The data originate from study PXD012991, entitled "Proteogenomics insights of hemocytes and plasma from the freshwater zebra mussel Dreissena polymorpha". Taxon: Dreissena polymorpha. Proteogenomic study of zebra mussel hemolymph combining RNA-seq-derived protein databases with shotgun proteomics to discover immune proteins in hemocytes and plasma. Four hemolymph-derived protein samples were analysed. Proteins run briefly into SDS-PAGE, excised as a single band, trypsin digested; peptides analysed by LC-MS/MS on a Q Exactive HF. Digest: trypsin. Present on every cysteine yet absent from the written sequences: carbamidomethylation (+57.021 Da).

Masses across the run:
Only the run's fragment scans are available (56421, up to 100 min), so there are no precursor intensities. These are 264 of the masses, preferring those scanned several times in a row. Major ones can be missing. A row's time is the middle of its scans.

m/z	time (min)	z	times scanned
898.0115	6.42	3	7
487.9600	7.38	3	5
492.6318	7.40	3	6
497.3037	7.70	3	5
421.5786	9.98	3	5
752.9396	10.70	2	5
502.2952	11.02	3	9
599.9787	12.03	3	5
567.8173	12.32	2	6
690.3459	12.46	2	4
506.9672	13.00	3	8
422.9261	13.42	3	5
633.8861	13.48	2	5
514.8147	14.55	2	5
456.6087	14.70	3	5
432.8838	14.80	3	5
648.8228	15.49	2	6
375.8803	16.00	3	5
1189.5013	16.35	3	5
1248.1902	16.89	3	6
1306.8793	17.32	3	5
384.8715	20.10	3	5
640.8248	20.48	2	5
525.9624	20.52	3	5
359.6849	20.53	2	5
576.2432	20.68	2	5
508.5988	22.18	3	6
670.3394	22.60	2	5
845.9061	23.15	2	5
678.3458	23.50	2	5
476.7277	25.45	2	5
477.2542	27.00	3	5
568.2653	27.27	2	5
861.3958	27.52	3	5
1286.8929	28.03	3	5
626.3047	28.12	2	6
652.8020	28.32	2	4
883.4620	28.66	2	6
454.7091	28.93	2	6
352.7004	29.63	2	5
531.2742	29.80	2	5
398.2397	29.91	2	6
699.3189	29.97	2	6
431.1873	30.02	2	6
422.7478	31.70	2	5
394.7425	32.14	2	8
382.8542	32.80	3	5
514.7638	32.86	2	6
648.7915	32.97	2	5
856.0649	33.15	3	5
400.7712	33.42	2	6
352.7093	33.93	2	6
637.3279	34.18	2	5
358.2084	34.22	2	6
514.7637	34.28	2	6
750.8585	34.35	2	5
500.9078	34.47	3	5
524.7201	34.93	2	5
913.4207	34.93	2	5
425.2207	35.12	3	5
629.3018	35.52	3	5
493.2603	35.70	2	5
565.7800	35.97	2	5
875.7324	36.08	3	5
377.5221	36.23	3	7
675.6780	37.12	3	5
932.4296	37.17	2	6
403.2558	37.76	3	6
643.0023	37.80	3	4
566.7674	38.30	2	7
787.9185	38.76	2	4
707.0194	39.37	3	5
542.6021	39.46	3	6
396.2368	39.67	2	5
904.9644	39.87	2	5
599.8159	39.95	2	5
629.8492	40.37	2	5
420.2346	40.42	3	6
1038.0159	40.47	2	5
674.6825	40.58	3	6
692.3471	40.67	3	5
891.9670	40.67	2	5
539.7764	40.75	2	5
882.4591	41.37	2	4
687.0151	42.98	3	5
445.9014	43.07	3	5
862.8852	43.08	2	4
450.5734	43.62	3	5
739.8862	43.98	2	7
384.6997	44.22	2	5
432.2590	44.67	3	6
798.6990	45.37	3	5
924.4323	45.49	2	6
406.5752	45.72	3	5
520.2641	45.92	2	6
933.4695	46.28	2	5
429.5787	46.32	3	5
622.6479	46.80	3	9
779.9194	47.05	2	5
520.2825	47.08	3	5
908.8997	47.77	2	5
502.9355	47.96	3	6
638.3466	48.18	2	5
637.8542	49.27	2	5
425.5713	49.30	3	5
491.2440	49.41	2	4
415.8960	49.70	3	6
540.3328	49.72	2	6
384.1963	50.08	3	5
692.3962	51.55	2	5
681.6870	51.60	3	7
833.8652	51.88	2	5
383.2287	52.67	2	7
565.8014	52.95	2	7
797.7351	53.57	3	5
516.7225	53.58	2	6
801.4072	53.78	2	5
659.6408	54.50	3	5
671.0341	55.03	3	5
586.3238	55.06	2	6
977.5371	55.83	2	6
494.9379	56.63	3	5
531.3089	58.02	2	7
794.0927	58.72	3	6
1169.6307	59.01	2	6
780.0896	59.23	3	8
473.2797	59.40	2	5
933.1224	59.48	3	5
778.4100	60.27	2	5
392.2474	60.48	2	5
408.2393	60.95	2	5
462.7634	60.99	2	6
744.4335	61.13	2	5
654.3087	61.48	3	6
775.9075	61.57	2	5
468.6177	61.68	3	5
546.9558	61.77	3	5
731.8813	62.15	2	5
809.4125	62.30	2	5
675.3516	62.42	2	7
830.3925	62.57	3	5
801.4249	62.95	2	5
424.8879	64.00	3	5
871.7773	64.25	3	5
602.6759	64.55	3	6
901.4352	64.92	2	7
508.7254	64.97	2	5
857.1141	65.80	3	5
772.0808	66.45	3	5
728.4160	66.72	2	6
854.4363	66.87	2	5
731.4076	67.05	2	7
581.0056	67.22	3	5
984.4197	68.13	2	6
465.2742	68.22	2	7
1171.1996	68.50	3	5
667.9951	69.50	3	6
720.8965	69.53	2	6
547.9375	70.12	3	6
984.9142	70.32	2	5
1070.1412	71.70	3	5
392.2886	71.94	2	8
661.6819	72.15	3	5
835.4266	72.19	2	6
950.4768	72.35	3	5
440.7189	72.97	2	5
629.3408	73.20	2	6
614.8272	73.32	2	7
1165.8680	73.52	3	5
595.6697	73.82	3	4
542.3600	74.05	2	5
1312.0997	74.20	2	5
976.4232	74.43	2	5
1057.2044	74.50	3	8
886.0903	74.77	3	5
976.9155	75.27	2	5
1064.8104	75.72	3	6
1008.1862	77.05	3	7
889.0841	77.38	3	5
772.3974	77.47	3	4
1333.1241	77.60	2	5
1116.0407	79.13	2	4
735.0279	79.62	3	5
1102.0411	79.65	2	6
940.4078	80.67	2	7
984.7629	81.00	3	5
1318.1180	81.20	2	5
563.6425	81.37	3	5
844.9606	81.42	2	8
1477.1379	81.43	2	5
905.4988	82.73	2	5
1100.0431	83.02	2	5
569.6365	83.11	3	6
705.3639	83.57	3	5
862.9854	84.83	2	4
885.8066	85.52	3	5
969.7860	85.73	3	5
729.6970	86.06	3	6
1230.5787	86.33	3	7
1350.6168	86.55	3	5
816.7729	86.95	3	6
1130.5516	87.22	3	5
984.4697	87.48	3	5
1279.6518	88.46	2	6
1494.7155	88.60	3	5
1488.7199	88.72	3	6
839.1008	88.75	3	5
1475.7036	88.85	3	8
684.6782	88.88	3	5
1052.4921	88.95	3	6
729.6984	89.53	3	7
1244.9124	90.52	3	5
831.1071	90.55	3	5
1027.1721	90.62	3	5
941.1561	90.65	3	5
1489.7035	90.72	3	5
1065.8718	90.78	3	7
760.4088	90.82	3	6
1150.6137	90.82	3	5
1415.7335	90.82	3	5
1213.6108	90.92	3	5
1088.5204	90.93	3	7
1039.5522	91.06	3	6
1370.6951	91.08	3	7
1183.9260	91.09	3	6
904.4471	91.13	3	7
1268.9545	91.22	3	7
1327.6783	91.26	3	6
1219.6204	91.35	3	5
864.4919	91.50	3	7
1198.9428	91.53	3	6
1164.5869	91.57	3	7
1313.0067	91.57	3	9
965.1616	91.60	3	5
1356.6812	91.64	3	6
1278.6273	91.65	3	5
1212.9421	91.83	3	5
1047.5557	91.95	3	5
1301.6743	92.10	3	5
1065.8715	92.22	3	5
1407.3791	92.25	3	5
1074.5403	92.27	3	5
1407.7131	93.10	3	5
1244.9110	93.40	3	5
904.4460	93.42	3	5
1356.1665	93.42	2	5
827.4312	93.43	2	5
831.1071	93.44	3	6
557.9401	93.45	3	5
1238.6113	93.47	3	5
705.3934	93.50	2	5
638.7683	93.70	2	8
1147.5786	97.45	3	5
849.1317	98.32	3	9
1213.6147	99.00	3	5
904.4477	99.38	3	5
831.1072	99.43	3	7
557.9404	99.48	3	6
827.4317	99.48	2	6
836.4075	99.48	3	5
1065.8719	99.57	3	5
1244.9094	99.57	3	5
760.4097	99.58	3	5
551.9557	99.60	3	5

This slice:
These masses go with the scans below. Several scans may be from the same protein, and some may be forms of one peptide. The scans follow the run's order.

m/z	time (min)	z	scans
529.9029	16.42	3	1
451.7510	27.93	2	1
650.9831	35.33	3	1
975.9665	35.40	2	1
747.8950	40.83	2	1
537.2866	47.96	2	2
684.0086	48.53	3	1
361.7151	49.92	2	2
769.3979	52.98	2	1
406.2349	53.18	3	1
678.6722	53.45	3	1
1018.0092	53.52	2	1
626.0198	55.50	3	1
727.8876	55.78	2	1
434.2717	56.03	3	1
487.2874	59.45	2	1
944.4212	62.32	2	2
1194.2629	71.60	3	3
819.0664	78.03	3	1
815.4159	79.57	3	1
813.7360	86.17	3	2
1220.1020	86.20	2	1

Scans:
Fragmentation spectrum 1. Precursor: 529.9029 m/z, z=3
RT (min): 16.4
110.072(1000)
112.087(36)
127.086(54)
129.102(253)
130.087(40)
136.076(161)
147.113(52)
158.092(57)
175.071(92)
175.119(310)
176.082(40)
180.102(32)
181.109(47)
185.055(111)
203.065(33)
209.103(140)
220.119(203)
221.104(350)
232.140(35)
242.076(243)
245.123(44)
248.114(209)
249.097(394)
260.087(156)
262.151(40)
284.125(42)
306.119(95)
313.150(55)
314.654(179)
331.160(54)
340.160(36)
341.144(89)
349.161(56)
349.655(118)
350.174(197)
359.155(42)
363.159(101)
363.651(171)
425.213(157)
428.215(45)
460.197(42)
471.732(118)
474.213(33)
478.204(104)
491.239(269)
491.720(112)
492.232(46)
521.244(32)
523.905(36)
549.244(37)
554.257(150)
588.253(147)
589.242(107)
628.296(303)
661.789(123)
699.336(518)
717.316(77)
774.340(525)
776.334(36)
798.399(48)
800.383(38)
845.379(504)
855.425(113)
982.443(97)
Leading candidate: QHGPGEHAGYEYSR, confident
Fragment assignments: H immonium at 110.07; R-NH3 immonium at 112.09; Y immonium at 136.08; y1-NH3 at 158.09; y1 at 175.12; internal HA-CO at 181.11; internal HA at 209.10; y2-NH3 at 245.12; b2-H2O at 248.11; b2-NH3 at 249.10; y2 at 262.15; internal PGE at 284.13; b3-NH3 at 306.12; internal GPGE at 341.14; internal HGPG at 349.16; b7-H2O(2+) at 363.16; b7-NH3(2+) at 363.65; y3 at 425.21; b5-NH3 at 460.20; y8(2+) at 491.72; p-H2O(3+) at 523.91; internal PGEHAG at 549.24; y4 at 554.26; b6-H2O at 588.25; b6-NH3 at 589.24; y12(2+) at 661.79; y5 at 717.32; y6 at 774.34; y7 at 845.38; y8 at 982.44

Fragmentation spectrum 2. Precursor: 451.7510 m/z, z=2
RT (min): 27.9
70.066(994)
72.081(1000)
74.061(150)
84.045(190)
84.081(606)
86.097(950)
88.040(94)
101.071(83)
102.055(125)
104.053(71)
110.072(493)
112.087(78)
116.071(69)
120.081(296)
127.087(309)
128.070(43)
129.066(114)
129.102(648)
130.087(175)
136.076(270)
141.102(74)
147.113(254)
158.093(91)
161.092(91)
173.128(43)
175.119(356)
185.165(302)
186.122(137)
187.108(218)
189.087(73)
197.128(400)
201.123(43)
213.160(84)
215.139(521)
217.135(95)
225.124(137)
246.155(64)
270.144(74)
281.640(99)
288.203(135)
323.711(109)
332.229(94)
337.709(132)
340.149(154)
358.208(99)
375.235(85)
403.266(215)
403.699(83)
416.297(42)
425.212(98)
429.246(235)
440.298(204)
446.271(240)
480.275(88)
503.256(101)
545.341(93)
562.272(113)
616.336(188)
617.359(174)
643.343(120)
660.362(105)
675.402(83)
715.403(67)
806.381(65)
Leading candidate: EIDVAGK(+43.01)K, fairly confident
Fragment assignments: V immonium at 72.08; E-H2O immonium at 84.05; K-NH3 immonium at 84.08; L/I immonium at 86.10; D immonium at 88.04; a1 at 102.06; y1-H2O at 129.10; y1-NH3 at 130.09; y1 at 147.11; a2 at 215.14; b2-H2O at 225.12; b3-H2O at 340.15; y3-NH3 at 358.21; y3 at 375.24; y4-NH3 at 429.25; y4 at 446.27; y5 at 545.34; y6-NH3 at 643.34; y6 at 660.36

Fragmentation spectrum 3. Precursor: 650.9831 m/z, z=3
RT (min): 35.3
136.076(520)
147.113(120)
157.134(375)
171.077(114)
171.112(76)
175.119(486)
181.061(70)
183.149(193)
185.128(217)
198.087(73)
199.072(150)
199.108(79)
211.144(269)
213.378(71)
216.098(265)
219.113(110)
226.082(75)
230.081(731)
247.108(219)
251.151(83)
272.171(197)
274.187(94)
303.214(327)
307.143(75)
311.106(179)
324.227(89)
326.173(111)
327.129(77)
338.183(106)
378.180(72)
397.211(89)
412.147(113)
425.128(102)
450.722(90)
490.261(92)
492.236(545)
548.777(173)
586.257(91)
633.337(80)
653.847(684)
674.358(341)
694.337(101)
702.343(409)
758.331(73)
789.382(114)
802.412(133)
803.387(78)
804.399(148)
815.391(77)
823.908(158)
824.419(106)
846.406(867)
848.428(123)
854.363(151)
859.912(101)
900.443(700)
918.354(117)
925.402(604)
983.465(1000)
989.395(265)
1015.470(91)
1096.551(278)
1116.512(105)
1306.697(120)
Leading candidate: TNQDADPLIHGDSQNAVR, leaning
Fragment assignments: internal AV at 171.11; y1 at 175.12; internal PL-CO at 183.15; b2-H2O at 198.09; b2-NH3 at 199.07; internal PL at 211.14; b2 at 216.10; internal IH at 251.15; y2 at 274.19; internal PLI at 324.23; internal DPL at 326.17; b3-NH3 at 327.13; internal ADPL at 397.21; y9(2+) at 492.24; y10(2+) at 548.78; internal PLIHGD at 633.34; y12(2+) at 653.85; y6 at 674.36; y7 at 789.38; y15(2+) at 804.40; y8 at 846.41; y16-NH3(2+) at 859.91; y9 at 983.47; y10 at 1096.55; y12 at 1306.70

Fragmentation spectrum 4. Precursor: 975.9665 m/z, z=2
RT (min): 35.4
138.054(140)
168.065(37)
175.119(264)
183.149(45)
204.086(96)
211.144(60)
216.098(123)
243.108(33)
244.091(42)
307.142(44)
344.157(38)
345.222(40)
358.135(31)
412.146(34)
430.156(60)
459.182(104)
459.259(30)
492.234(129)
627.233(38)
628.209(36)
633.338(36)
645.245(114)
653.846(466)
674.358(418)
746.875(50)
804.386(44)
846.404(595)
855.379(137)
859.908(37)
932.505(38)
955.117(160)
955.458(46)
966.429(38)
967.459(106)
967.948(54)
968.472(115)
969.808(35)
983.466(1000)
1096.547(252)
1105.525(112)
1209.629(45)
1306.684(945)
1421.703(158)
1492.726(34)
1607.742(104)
Leading candidate: TNQDADPLIHGDSQNAVR, leaning
Fragment assignments: y1 at 175.12; internal PL-CO at 183.15; internal PL at 211.14; b2 at 216.10; internal NQ at 243.11; internal QD at 244.09; b3 at 344.16; y3 at 345.22; internal NQD at 358.14; internal QDAD at 430.16; b4 at 459.18; y4 at 459.26; y9(2+) at 492.23; b6-H2O at 627.23; internal PLIHGD at 633.34; b6 at 645.25; y12(2+) at 653.85; y6 at 674.36; y14(2+) at 746.88; y15(2+) at 804.39; y8 at 846.40; b8 at 855.38; y16-NH3(2+) at 859.91; y9-NH3 at 966.43; p-NH3(2+) at 967.46; b9 at 968.47; y9 at 983.47; y10 at 1096.55; b10 at 1105.53; y11 at 1209.63; y12 at 1306.68; y13 at 1421.70; y14 at 1492.73

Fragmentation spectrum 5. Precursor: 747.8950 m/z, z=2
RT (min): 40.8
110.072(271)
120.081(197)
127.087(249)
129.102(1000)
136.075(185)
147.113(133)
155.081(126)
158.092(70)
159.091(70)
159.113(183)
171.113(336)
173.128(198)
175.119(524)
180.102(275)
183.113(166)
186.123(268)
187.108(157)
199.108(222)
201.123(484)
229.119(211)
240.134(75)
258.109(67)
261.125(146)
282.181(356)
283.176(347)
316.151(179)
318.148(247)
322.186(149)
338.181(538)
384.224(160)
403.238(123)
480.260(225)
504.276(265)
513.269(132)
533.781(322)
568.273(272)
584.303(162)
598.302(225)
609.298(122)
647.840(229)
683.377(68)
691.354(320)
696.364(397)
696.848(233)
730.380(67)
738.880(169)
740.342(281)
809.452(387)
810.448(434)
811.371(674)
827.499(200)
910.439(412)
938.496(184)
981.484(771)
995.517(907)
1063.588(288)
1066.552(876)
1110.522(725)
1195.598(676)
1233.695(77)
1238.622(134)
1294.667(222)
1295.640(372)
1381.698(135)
Leading candidate: ISVEAGEIKTEYR, confident
Fragment assignments: Y immonium at 136.08; y1-NH3 at 158.09; internal SV-CO at 159.11; a2 at 173.13; y1 at 175.12; b2-H2O at 183.11; internal SV at 187.11; b2 at 201.12; internal VE at 229.12; internal EAG at 258.11; b3-H2O at 282.18; internal SVE at 316.15; y2 at 338.18; y9(2+) at 533.78; y4 at 568.27; y10(2+) at 598.30; y11(2+) at 647.84; y12(2+) at 691.35; y5 at 696.36; y6 at 809.45; y7 at 938.50; y8 at 995.52; y9 at 1066.55; y10 at 1195.60; y11 at 1294.67; y12 at 1381.70
Looks chimeric with: TPGKEAVAMESFAR/2 at m/z 747.37, with b2 at 199.11; b4 at 384.22; y4 at 480.26; b5 at 513.27; b6 at 584.30; y5 at 609.30; b7 at 683.38; y6 at 740.34; y9 at 981.48; y10 at 1110.52; y11 at 1238.62; y12 at 1295.64

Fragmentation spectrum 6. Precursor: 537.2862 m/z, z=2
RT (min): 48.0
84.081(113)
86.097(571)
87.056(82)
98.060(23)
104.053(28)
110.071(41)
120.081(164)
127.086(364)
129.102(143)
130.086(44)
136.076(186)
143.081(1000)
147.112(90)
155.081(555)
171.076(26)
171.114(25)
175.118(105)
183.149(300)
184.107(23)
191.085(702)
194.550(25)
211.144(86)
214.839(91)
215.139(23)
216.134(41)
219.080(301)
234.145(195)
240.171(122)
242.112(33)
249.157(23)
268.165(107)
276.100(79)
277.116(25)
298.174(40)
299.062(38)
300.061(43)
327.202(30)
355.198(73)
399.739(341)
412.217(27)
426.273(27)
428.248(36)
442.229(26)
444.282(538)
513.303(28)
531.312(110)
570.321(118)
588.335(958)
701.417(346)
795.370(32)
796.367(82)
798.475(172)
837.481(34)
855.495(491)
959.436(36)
Leading candidate: no peptide assigned

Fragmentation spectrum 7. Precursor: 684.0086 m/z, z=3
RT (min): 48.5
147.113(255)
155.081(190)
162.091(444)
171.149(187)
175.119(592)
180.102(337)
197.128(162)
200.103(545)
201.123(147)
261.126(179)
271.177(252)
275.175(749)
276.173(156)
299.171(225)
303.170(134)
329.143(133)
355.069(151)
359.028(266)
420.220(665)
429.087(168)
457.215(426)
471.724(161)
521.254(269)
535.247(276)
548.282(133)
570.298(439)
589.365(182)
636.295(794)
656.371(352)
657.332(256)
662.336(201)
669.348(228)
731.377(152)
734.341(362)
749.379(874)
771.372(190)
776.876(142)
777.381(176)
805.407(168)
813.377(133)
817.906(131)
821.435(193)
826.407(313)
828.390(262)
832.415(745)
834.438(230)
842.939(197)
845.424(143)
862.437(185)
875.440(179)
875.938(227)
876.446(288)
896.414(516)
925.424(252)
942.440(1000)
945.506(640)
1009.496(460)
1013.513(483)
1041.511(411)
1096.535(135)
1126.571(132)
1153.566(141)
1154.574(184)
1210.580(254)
Leading candidate: NRADISNGNVLM(+15.99)LTDSSAR, fairly confident
Fragment assignments: y1 at 175.12; internal IS at 201.12; internal LM(+15.99) at 261.13; y4 at 420.22; b4 at 457.22; b9(2+) at 471.72; b10(2+) at 521.25; y5 at 535.25; b5 at 570.30; y6 at 636.30; b6 at 657.33; y7 at 749.38; b7 at 771.37; b8 at 828.39; y8-CH4SO at 832.42; y8 at 896.41; b9 at 942.44; y9-CH4SO at 945.51; y9 at 1009.50; a10 at 1013.51; b10 at 1041.51
Looks chimeric with: GAAVVVNDLGGSFKGEGQSTR/3 at m/z 683.68, with b3 at 200.10; b4 at 299.17; y5 at 548.28; y7 at 734.34; y8 at 862.44; y10 at 1096.54; y11 at 1153.57; y12 at 1210.58

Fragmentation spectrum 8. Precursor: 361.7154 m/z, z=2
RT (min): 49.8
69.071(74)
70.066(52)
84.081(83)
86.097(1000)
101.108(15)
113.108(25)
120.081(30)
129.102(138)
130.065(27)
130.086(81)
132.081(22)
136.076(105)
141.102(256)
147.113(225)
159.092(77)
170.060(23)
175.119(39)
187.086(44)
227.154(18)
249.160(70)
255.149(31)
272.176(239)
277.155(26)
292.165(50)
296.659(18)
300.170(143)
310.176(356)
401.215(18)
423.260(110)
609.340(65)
Leading candidate: unassigned

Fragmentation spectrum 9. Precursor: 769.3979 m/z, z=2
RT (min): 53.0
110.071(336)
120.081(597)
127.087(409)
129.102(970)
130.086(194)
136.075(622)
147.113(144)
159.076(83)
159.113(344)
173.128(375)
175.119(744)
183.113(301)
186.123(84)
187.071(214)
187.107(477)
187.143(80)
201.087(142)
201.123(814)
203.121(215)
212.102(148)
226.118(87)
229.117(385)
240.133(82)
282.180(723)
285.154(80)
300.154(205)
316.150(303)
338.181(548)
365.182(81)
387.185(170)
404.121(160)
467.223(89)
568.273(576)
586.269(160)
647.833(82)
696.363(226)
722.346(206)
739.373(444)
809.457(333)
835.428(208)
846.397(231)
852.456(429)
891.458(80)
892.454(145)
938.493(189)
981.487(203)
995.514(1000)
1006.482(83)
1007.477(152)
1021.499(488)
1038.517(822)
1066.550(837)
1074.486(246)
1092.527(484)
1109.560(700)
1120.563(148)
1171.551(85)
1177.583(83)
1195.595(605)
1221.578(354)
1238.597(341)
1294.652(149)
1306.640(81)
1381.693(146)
Leading candidate: no reliable match

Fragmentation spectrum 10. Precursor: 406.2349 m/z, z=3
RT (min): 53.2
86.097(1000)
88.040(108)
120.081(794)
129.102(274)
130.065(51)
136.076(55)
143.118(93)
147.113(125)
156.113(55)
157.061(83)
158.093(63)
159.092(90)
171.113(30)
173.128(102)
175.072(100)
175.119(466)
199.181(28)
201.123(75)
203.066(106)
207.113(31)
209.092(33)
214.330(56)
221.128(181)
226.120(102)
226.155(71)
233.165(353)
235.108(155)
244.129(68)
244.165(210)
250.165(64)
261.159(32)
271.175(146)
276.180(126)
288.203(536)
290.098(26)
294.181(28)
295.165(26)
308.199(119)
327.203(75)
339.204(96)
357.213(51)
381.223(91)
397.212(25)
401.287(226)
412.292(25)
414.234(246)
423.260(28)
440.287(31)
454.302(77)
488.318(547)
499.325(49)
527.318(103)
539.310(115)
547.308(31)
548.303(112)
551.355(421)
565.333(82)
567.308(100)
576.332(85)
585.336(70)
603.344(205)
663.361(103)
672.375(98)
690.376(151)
Leading candidate: DKLGISDSLIR, confident
Fragment assignments: L/I immonium at 86.10; a1 at 88.04; internal LG-CO at 143.12; y1-NH3 at 158.09; internal LG at 171.11; internal IS-CO at 173.13; internal SD-CO at 175.07; y1 at 175.12; internal IS at 201.12; internal SD at 203.07; b2-H2O at 226.12; b2 at 244.13; y2-NH3 at 271.18; y2 at 288.20; internal SDS at 290.10; b3-H2O at 339.20; b3 at 357.21; b4-NH3 at 397.21; y3 at 401.29; internal KLGI at 412.29; b4 at 414.23; y4 at 488.32; a5 at 499.33; b5 at 527.32; y5-H2O at 585.34; y5 at 603.34; y6 at 690.38

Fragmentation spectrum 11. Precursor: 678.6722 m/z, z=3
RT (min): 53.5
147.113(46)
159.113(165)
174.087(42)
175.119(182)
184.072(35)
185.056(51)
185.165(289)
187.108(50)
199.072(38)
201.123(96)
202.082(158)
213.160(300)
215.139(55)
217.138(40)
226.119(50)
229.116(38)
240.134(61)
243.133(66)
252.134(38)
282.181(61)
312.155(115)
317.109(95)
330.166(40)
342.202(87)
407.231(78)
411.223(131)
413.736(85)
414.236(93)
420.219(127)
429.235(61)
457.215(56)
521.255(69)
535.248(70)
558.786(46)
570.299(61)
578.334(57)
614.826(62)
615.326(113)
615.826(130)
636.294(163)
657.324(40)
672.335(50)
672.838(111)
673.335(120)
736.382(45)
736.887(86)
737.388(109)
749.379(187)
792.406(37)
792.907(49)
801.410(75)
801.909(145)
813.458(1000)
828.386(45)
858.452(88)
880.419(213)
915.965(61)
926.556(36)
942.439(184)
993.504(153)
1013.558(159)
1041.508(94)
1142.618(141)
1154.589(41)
Relative to scan 7, the neutral mass is about 16.01 Da lighter. Shared peaks include scan 7's b9, b10, b10(2+), y1, y4, y5, y6 and y7. Shifted by that mass: scan 7's y8 to 880.42, y9 to 993.50.
Leading candidate: NRADISNGNVLMLTDSSAR, confident
Fragment assignments: y1 at 175.12; internal LTD-H2O at 312.16; internal LTD at 330.17; y4 at 420.22; b4 at 457.22; b10(2+) at 521.26; y5 at 535.25; b5 at 570.30; y6 at 636.29; y7 at 749.38; y8 at 880.42; b9 at 942.44; y9 at 993.50; b10 at 1041.51; b11 at 1154.59
Looks chimeric with: VLESIPQQALTR/2 at m/z 677.89, with b2 at 213.16; b3 at 342.20; b4 at 429.24; y7 at 813.46; y10 at 1142.62

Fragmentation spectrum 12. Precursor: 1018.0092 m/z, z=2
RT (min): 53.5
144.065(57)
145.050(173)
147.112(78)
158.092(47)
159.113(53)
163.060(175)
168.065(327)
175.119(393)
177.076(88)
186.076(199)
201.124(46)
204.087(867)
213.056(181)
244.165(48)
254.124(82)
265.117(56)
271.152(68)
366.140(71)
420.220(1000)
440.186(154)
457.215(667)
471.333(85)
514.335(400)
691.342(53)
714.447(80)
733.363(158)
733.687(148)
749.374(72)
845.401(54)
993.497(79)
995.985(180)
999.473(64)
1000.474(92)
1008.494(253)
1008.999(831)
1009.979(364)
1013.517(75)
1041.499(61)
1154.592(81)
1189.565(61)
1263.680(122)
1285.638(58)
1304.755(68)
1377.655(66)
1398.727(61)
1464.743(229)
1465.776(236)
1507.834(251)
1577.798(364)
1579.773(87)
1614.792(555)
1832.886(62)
Leading candidate: NRADISNGNVLMLTDSSAR isolated at M+1, confident
Fragment assignments: y1-NH3 at 158.09; y1 at 175.12; internal IS at 201.12; b2-NH3 at 254.12; b2 at 271.15; y4 at 420.22; b4-NH3 at 440.19; b4 at 457.22; b13-NH3(2+) at 691.34; y7 at 749.37; y9 at 993.50; p-H2O(2+) at 1008.49; p-NH3(2+) at 1009.00; a10 at 1013.52; b10 at 1041.50; b11 at 1154.59; y11-NH3 at 1189.57; b12 at 1285.64; y13 at 1377.66; b13 at 1398.73; y15 at 1577.80; b15 at 1614.79

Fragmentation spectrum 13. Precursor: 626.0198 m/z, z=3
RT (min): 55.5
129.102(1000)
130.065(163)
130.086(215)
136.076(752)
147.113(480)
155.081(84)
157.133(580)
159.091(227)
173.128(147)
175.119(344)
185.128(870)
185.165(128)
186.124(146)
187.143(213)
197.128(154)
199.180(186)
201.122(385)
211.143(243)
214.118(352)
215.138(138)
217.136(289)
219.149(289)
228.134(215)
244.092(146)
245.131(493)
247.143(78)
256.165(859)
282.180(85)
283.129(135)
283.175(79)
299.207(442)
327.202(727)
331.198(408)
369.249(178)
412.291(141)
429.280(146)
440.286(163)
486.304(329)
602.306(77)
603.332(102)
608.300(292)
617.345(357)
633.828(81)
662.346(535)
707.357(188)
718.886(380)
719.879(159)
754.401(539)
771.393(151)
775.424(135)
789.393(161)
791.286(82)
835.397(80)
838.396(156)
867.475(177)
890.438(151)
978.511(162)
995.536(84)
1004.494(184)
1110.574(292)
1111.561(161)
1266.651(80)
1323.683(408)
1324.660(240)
Leading candidate: LAAAILGGVDQIHMGPGKK, confident
Fragment assignments: y1-H2O at 129.10; y1-NH3 at 130.09; y1 at 147.11; internal GP at 155.08; a2 at 157.13; b2 at 185.13; internal GK at 186.12; internal AAA at 214.12; internal LGG at 228.13; internal DQ at 244.09; b3 at 256.17; internal PGK at 283.18; a4 at 299.21; b4 at 327.20; internal AAIL at 369.25; a5 at 412.29; y4 at 429.28; b5 at 440.29; y5 at 486.30; y6 at 617.35; y12(2+) at 633.83; y13(2+) at 662.35; y14(2+) at 718.89; y7 at 754.40; y15(2+) at 775.42; y9-NH3 at 978.51; y9 at 995.54; y10 at 1110.57; y12 at 1266.65; y13 at 1323.68

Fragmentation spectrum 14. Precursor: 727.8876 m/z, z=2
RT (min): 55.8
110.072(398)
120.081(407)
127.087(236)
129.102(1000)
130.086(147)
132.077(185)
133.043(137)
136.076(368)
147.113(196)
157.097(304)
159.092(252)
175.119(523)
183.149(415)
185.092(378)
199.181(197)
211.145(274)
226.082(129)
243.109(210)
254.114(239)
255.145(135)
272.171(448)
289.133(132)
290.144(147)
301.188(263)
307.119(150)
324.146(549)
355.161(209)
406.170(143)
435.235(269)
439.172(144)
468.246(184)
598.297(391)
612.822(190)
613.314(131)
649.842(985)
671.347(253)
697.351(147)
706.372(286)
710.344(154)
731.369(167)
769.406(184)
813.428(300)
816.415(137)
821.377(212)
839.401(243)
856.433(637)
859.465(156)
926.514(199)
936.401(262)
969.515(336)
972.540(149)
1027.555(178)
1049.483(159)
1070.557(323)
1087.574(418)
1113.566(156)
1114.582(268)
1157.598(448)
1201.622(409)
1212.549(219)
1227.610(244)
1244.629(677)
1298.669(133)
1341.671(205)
Leading candidate: IPSSTLSK(+43.01)YYPR, fairly confident
Fragment assignments: Y immonium at 136.08; y1 at 175.12; a2 at 183.15; b2 at 211.15; y2-NH3 at 255.15; y2 at 272.17; y3 at 435.24; b5-H2O at 468.25; y4 at 598.30; y11(2+) at 671.35; y5 at 769.41; y6-NH3 at 839.40; y6 at 856.43; y7 at 969.52; y8 at 1070.56; y9 at 1157.60; y10-NH3 at 1227.61; y10 at 1244.63; y11 at 1341.67

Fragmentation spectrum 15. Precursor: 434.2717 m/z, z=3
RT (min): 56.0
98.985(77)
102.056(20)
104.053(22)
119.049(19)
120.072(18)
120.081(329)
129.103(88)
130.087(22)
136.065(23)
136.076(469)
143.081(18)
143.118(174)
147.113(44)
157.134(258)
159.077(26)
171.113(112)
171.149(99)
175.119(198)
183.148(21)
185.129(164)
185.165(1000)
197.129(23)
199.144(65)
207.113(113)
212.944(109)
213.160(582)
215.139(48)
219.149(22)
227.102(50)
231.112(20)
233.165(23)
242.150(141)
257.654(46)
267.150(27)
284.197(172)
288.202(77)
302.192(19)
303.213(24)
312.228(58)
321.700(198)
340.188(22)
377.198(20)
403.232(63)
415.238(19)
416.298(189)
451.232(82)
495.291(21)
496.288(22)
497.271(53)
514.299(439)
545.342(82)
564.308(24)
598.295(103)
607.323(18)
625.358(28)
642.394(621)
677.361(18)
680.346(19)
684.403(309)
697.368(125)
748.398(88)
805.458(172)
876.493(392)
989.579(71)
Leading candidate: LVVLAYPELRK, confident
Fragment assignments: E immonium at 102.06; y1-H2O at 129.10; y1-NH3 at 130.09; Y immonium at 136.08; y1 at 147.11; internal LA-CO at 157.13; internal VV-CO at 171.15; internal LA at 185.13; a2 at 185.17; internal VV at 199.14; b2 at 213.16; internal PE at 227.10; internal VLA at 284.20; y2 at 303.21; b3 at 312.23; y5(2+) at 321.70; internal PEL at 340.19; y6(2+) at 403.23; y3 at 416.30; y8(2+) at 495.29; internal PELR at 496.29; y4 at 545.34; y5 at 642.39; y6 at 805.46; y7 at 876.49; y8 at 989.58

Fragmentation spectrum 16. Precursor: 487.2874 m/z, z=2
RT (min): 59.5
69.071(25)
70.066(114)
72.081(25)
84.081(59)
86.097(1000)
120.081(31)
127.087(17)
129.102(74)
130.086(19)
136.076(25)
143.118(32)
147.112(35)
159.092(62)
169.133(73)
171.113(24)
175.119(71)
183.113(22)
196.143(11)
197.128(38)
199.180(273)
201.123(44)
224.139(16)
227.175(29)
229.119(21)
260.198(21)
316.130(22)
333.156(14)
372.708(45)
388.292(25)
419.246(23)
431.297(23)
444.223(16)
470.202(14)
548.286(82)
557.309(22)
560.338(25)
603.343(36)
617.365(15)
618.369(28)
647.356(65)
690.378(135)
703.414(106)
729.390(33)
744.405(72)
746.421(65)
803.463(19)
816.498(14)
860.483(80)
Relative to scan 10, the neutral mass is about 243.12 Da lighter. Recurring here: that scan's y1, y5 and y6. Shifted by that mass: scan 10's b4 to 171.11 (b2 here).
Leading candidate: LGISDSLIR, confident
Fragment assignments: L/I immonium at 86.10; a2 at 143.12; b2 at 171.11; y1 at 175.12; internal IS-H2O at 183.11; internal LI-CO at 199.18; internal IS at 201.12; internal LI at 227.18; y5 at 603.34; y6 at 690.38; y7 at 803.46; y8 at 860.48
Looks chimeric with: IDPVEMIR/2 at m/z 486.76, with b2 at 229.12; y3 at 419.25; y4 at 548.29; y5 at 647.36; y6 at 744.41

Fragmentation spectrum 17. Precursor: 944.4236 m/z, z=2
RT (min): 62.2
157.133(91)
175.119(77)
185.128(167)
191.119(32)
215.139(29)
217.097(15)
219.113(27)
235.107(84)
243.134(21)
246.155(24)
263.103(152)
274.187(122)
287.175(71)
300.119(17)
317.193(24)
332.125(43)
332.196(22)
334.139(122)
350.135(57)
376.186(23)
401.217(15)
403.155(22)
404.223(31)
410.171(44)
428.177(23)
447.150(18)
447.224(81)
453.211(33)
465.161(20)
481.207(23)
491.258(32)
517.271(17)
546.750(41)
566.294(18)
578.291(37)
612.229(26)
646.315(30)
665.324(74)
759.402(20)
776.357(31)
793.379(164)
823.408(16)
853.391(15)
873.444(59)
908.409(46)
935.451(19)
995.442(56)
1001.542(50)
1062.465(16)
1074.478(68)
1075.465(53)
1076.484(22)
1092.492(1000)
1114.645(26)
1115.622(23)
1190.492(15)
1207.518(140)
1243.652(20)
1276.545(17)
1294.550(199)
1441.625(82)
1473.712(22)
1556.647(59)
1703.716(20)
Leading candidate: IAFDFSDPSDQSSSSAAR, confident
Fragment assignments: a2 at 157.13; y1 at 175.12; b2 at 185.13; internal AF-CO at 191.12; internal FS-H2O at 217.10; internal AF at 219.11; internal FS at 235.11; y2 at 246.16; internal FD at 263.10; internal SDP at 300.12; y3 at 317.19; internal DFS-H2O at 332.13; b3 at 332.20; internal AFD at 334.14; internal DFS at 350.14; y4 at 404.22; internal FDF at 410.17; internal PSDQ at 428.18; b4 at 447.22; internal DFSD at 465.16; internal AFDF at 481.21; y5 at 491.26; y11(2+) at 546.75; y6 at 578.29; y7 at 665.32; y8-NH3 at 776.36; y8 at 793.38; y9 at 908.41; y10 at 995.44; y11-H2O at 1074.48; y11-NH3 at 1075.47; y11 at 1092.49; y12-NH3 at 1190.49; y12 at 1207.52; y13-H2O at 1276.55; y13 at 1294.55; y14 at 1441.63; y15 at 1556.65; y16 at 1703.72

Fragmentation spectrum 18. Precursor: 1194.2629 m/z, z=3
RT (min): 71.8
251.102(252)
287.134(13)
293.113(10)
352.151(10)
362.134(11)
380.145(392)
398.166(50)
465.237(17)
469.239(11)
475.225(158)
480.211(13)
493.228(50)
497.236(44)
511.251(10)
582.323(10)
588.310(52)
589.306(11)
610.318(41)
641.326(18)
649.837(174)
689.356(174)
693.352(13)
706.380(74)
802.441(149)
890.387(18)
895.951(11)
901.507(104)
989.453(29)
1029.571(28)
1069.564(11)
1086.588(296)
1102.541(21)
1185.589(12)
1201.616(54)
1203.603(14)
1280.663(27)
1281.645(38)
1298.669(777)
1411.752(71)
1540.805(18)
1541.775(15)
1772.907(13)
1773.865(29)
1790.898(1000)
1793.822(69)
Leading candidate: unassigned

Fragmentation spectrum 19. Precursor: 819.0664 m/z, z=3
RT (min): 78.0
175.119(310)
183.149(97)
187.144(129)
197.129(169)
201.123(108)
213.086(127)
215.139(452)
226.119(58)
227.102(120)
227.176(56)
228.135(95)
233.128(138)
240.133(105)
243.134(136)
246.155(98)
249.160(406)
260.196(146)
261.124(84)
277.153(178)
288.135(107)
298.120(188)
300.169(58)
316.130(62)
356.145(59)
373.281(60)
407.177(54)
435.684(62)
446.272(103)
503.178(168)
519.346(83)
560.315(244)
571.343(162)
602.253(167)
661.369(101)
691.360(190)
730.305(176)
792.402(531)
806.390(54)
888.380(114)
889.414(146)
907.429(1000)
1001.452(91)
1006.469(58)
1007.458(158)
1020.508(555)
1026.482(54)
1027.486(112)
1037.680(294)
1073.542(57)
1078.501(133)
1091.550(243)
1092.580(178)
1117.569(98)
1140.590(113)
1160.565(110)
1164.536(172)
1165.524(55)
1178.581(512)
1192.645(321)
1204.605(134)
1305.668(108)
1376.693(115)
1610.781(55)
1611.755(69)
Leading candidate: IYPEEM(+15.99)VQTGISAIDTMNSIAR, confident
Fragment assignments: y1 at 175.12; internal IS at 201.12; internal PE at 227.10; internal VQ at 228.14; internal YP-CO at 233.13; y2 at 246.16; a2 at 249.16; internal YP at 261.12; b2 at 277.15; internal PEE at 356.15; y4 at 446.27; internal PEEM(+15.99) at 503.18; y5 at 560.32; internal PEEM(+15.99)V at 602.25; y6 at 691.36; internal PEEM(+15.99)VQ at 730.31; y7 at 792.40; y8-H2O at 889.41; y8 at 907.43; y9 at 1020.51; y10-H2O at 1073.54; y10 at 1091.55; y11-H2O at 1160.57; y11 at 1178.58

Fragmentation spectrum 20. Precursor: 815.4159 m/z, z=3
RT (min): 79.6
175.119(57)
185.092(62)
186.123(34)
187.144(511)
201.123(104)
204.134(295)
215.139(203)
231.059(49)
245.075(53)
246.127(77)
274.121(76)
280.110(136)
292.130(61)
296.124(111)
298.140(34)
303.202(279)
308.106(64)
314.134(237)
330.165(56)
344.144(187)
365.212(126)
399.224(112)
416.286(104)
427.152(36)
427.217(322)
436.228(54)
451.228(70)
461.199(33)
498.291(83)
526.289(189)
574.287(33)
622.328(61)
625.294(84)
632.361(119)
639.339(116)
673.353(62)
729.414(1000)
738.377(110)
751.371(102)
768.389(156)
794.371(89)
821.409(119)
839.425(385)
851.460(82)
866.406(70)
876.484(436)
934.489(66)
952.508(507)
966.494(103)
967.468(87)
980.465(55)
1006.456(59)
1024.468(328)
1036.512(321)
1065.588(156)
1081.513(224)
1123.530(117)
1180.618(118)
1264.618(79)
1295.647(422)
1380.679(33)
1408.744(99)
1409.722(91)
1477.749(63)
Leading candidate: TLTSVHEAILDDLCFPSEIVGK, confident
Fragment assignments: internal PS at 185.09; y2-H2O at 186.12; a2 at 187.14; y2 at 204.13; b2 at 215.14; internal DD at 231.06; internal LC-CO at 246.13; internal LC at 274.12; internal CF-CO at 280.11; internal PSE-H2O at 296.12; y3 at 303.20; internal CF at 308.11; internal PSE at 314.13; internal SEI at 330.17; internal LDD at 344.14; y7(2+) at 365.21; internal EIVG at 399.22; y4 at 416.29; internal PSEI at 427.22; internal HEAI at 451.23; internal FPSE at 461.20; internal PSEIV at 526.29; y6 at 632.36; y7 at 729.41; b7 at 768.39; b8-H2O at 821.41; b8 at 839.43; y8 at 876.48; b9 at 952.51; y9 at 1036.51; b10 at 1065.59; b11 at 1180.62; y11 at 1264.62; b12 at 1295.65
Looks chimeric with: EADELFAAGEYQVGTDESVFNR/3 at m/z 816.37, with y1 at 175.12; y3 at 436.23; y5 at 622.33; y6 at 751.37; y9 at 1024.47; y10 at 1123.53

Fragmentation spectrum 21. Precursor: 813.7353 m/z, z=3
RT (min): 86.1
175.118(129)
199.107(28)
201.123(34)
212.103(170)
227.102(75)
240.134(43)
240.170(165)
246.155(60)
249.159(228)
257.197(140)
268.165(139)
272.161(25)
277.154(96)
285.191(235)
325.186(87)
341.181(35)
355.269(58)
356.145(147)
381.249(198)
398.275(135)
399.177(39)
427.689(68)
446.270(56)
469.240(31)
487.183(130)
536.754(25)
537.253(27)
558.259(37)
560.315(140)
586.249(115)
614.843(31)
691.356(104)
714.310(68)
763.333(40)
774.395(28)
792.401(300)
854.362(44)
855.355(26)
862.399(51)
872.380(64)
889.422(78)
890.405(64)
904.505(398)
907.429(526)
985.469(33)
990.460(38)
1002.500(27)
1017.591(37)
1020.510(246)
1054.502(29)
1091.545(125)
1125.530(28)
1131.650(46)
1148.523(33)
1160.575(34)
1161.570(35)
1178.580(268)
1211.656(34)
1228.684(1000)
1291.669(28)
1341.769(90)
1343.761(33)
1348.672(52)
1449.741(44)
Against scan 19, this peptide measures about 15.99 Da lighter. Recurring here: that scan's y4, y5, y6, y7, y8, y9, y10 and y11.
Leading candidate: IYPEEMVQTGISAIDTMNSIAR, confident
Fragment assignments: y1 at 175.12; internal PE-CO at 199.11; internal IS at 201.12; internal PE at 227.10; y2 at 246.16; a2 at 249.16; internal TGI at 272.16; b2 at 277.15; internal PEE at 356.15; y4 at 446.27; internal PEEM at 487.18; y5 at 560.32; internal PEEMV at 586.25; y6 at 691.36; internal PEEMVQ at 714.31; b6 at 763.33; y7-H2O at 774.40; y7 at 792.40; b7 at 862.40; y8-H2O at 889.42; y8-NH3 at 890.41; y8 at 907.43; b8 at 990.46; y9-H2O at 1002.50; y9 at 1020.51; y10 at 1091.55; b10 at 1148.52; y11-H2O at 1160.58; y11-H2O M+1 at 1161.57; y11 at 1178.58; y12 at 1291.67; y14 at 1449.74

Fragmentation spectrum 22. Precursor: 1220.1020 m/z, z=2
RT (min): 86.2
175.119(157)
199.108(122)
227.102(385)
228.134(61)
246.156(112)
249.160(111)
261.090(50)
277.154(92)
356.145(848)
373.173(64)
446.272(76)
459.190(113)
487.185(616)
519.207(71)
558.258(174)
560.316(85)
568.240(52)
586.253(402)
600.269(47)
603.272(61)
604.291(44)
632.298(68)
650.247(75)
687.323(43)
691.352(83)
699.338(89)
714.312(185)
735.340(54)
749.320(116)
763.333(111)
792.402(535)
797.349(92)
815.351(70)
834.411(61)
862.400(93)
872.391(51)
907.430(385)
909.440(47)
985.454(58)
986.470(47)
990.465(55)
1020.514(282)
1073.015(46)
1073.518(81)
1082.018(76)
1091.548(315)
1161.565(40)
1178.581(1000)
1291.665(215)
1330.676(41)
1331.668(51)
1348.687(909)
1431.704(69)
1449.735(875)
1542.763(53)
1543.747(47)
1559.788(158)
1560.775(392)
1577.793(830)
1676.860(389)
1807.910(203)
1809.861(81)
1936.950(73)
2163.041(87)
Same neutral mass as scan 21, at another charge and at about the same time. Recurring here: scan 21's y6, y7, y8, y9, y10, y11, y12 and y14.
Leading candidate: IYPEEMVQTGISAIDTMNSIAR, confident
Fragment assignments: y1 at 175.12; internal PE-CO at 199.11; internal PE at 227.10; internal VQ at 228.13; y2 at 246.16; a2 at 249.16; internal EM at 261.09; b2 at 277.15; internal PEE at 356.15; y4 at 446.27; internal PEEM at 487.19; internal YPEE at 519.21; y5 at 560.32; internal PEEMV at 586.25; b5 at 632.30; y6 at 691.35; internal PEEMVQ at 714.31; a6 at 735.34; b6 at 763.33; y7 at 792.40; a7 at 834.41; b7 at 862.40; y8 at 907.43; b8 at 990.47; y9 at 1020.51; y20-H2O(2+) at 1073.02; y20-H2O(2+) M+1 at 1073.52; y20(2+) at 1082.02; y10 at 1091.55; y11-NH3 at 1161.57; y11 at 1178.58; y12 at 1291.67; y13-H2O at 1330.68; y13-NH3 at 1331.67; y13 at 1348.69; y14 at 1449.74; y15-H2O at 1559.79; y15-NH3 at 1560.78; y15 at 1577.79; y16 at 1676.86; y17 at 1807.91; y18 at 1936.95; y20 at 2163.04

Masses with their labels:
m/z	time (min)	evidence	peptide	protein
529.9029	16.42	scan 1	QHGPGEHAGYEYSR	cystathionine gamma-lyase (A0A9D4E7T7)
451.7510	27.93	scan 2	EIDVAGK(+43.01)K	40S ribosomal protein S7 (A0A9D3YB52)
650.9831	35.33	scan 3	TNQDADPLIHGDSQNAVR (uncertain)	-
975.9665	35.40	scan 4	TNQDADPLIHGDSQNAVR (uncertain)	-
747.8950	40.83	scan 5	ISVEAGEIKTEYR	rRNA 2'-O-methyltransferase fibrillarin (A0A9D4HF98)
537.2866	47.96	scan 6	unknown	-
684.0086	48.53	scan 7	NRADISNGNVLM(+15.99)LTDSSAR	ELMO domain-containing protein (A0A9D4E635)
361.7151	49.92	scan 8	unknown	-
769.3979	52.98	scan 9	unknown	-
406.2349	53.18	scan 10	DKLGISDSLIR	cystathionine gamma-lyase (A0A9D4E7T7)
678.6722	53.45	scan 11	NRADISNGNVLMLTDSSAR	ELMO domain-containing protein (A0A9D4E635)
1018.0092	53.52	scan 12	NRADISNGNVLMLTDSSAR isolated at M+1	ELMO domain-containing protein (A0A9D4E635)
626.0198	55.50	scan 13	LAAAILGGVDQIHMGPGKK	rRNA 2'-O-methyltransferase fibrillarin (A0A9D4HF98)
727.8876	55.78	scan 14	IPSSTLSK(+43.01)YYPR	Vacuolar proton pump subunit B (A0A9D4EXM6)
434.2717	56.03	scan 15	LVVLAYPELRK	ELMO domain-containing protein (A0A9D4E635)
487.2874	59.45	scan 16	LGISDSLIR	cystathionine gamma-lyase (A0A9D4E7T7)
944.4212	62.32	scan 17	IAFDFSDPSDQSSSSAAR	ELMO domain-containing protein (A0A9D4E635)
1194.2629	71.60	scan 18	unknown	-
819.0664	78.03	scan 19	IYPEEM(+15.99)VQTGISAIDTMNSIAR	Vacuolar proton pump subunit B (A0A9D4EXM6)
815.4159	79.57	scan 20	TLTSVHEAILDDLCFPSEIVGK	40S ribosomal protein S7 (A0A9D3YB52)
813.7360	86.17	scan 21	IYPEEMVQTGISAIDTMNSIAR	Vacuolar proton pump subunit B (A0A9D4EXM6)
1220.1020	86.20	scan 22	IYPEEMVQTGISAIDTMNSIAR	Vacuolar proton pump subunit B (A0A9D4EXM6)

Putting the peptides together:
- Scans 1, 10 and 16: 3 peptides of cystathionine gamma-lyase (DPMN_174791, A0A9D4E7T7). These scans cover residues 41-54 and 359-369 of its 395 residues.
- Scans 2 and 20: 2 peptides of 40S ribosomal protein S7 (DPMN_084510, A0A9D3YB52). These scans cover residues 50-57 and 120-141 of its 190 residues.
- Scans 5 and 13: 2 peptides of rRNA 2'-O-methyltransferase fibrillarin (DPMN_058230, A0A9D4HF98). These scans cover residues 150-162 and 171-189 of its 346 residues.
- Scans 7, 11, 12, 15 and 17: 3 peptides of ELMO domain-containing protein (DPMN_175949, A0A9D4E635). These scans cover residues 58-76, 316-333 and 493-503 of its 667 residues.
- Scans 14, 19, 21 and 22: 2 peptides of Vacuolar proton pump subunit B (DPMN_165853, A0A9D4EXM6). These scans cover residues 156-177 and 488-499 of its 522 residues.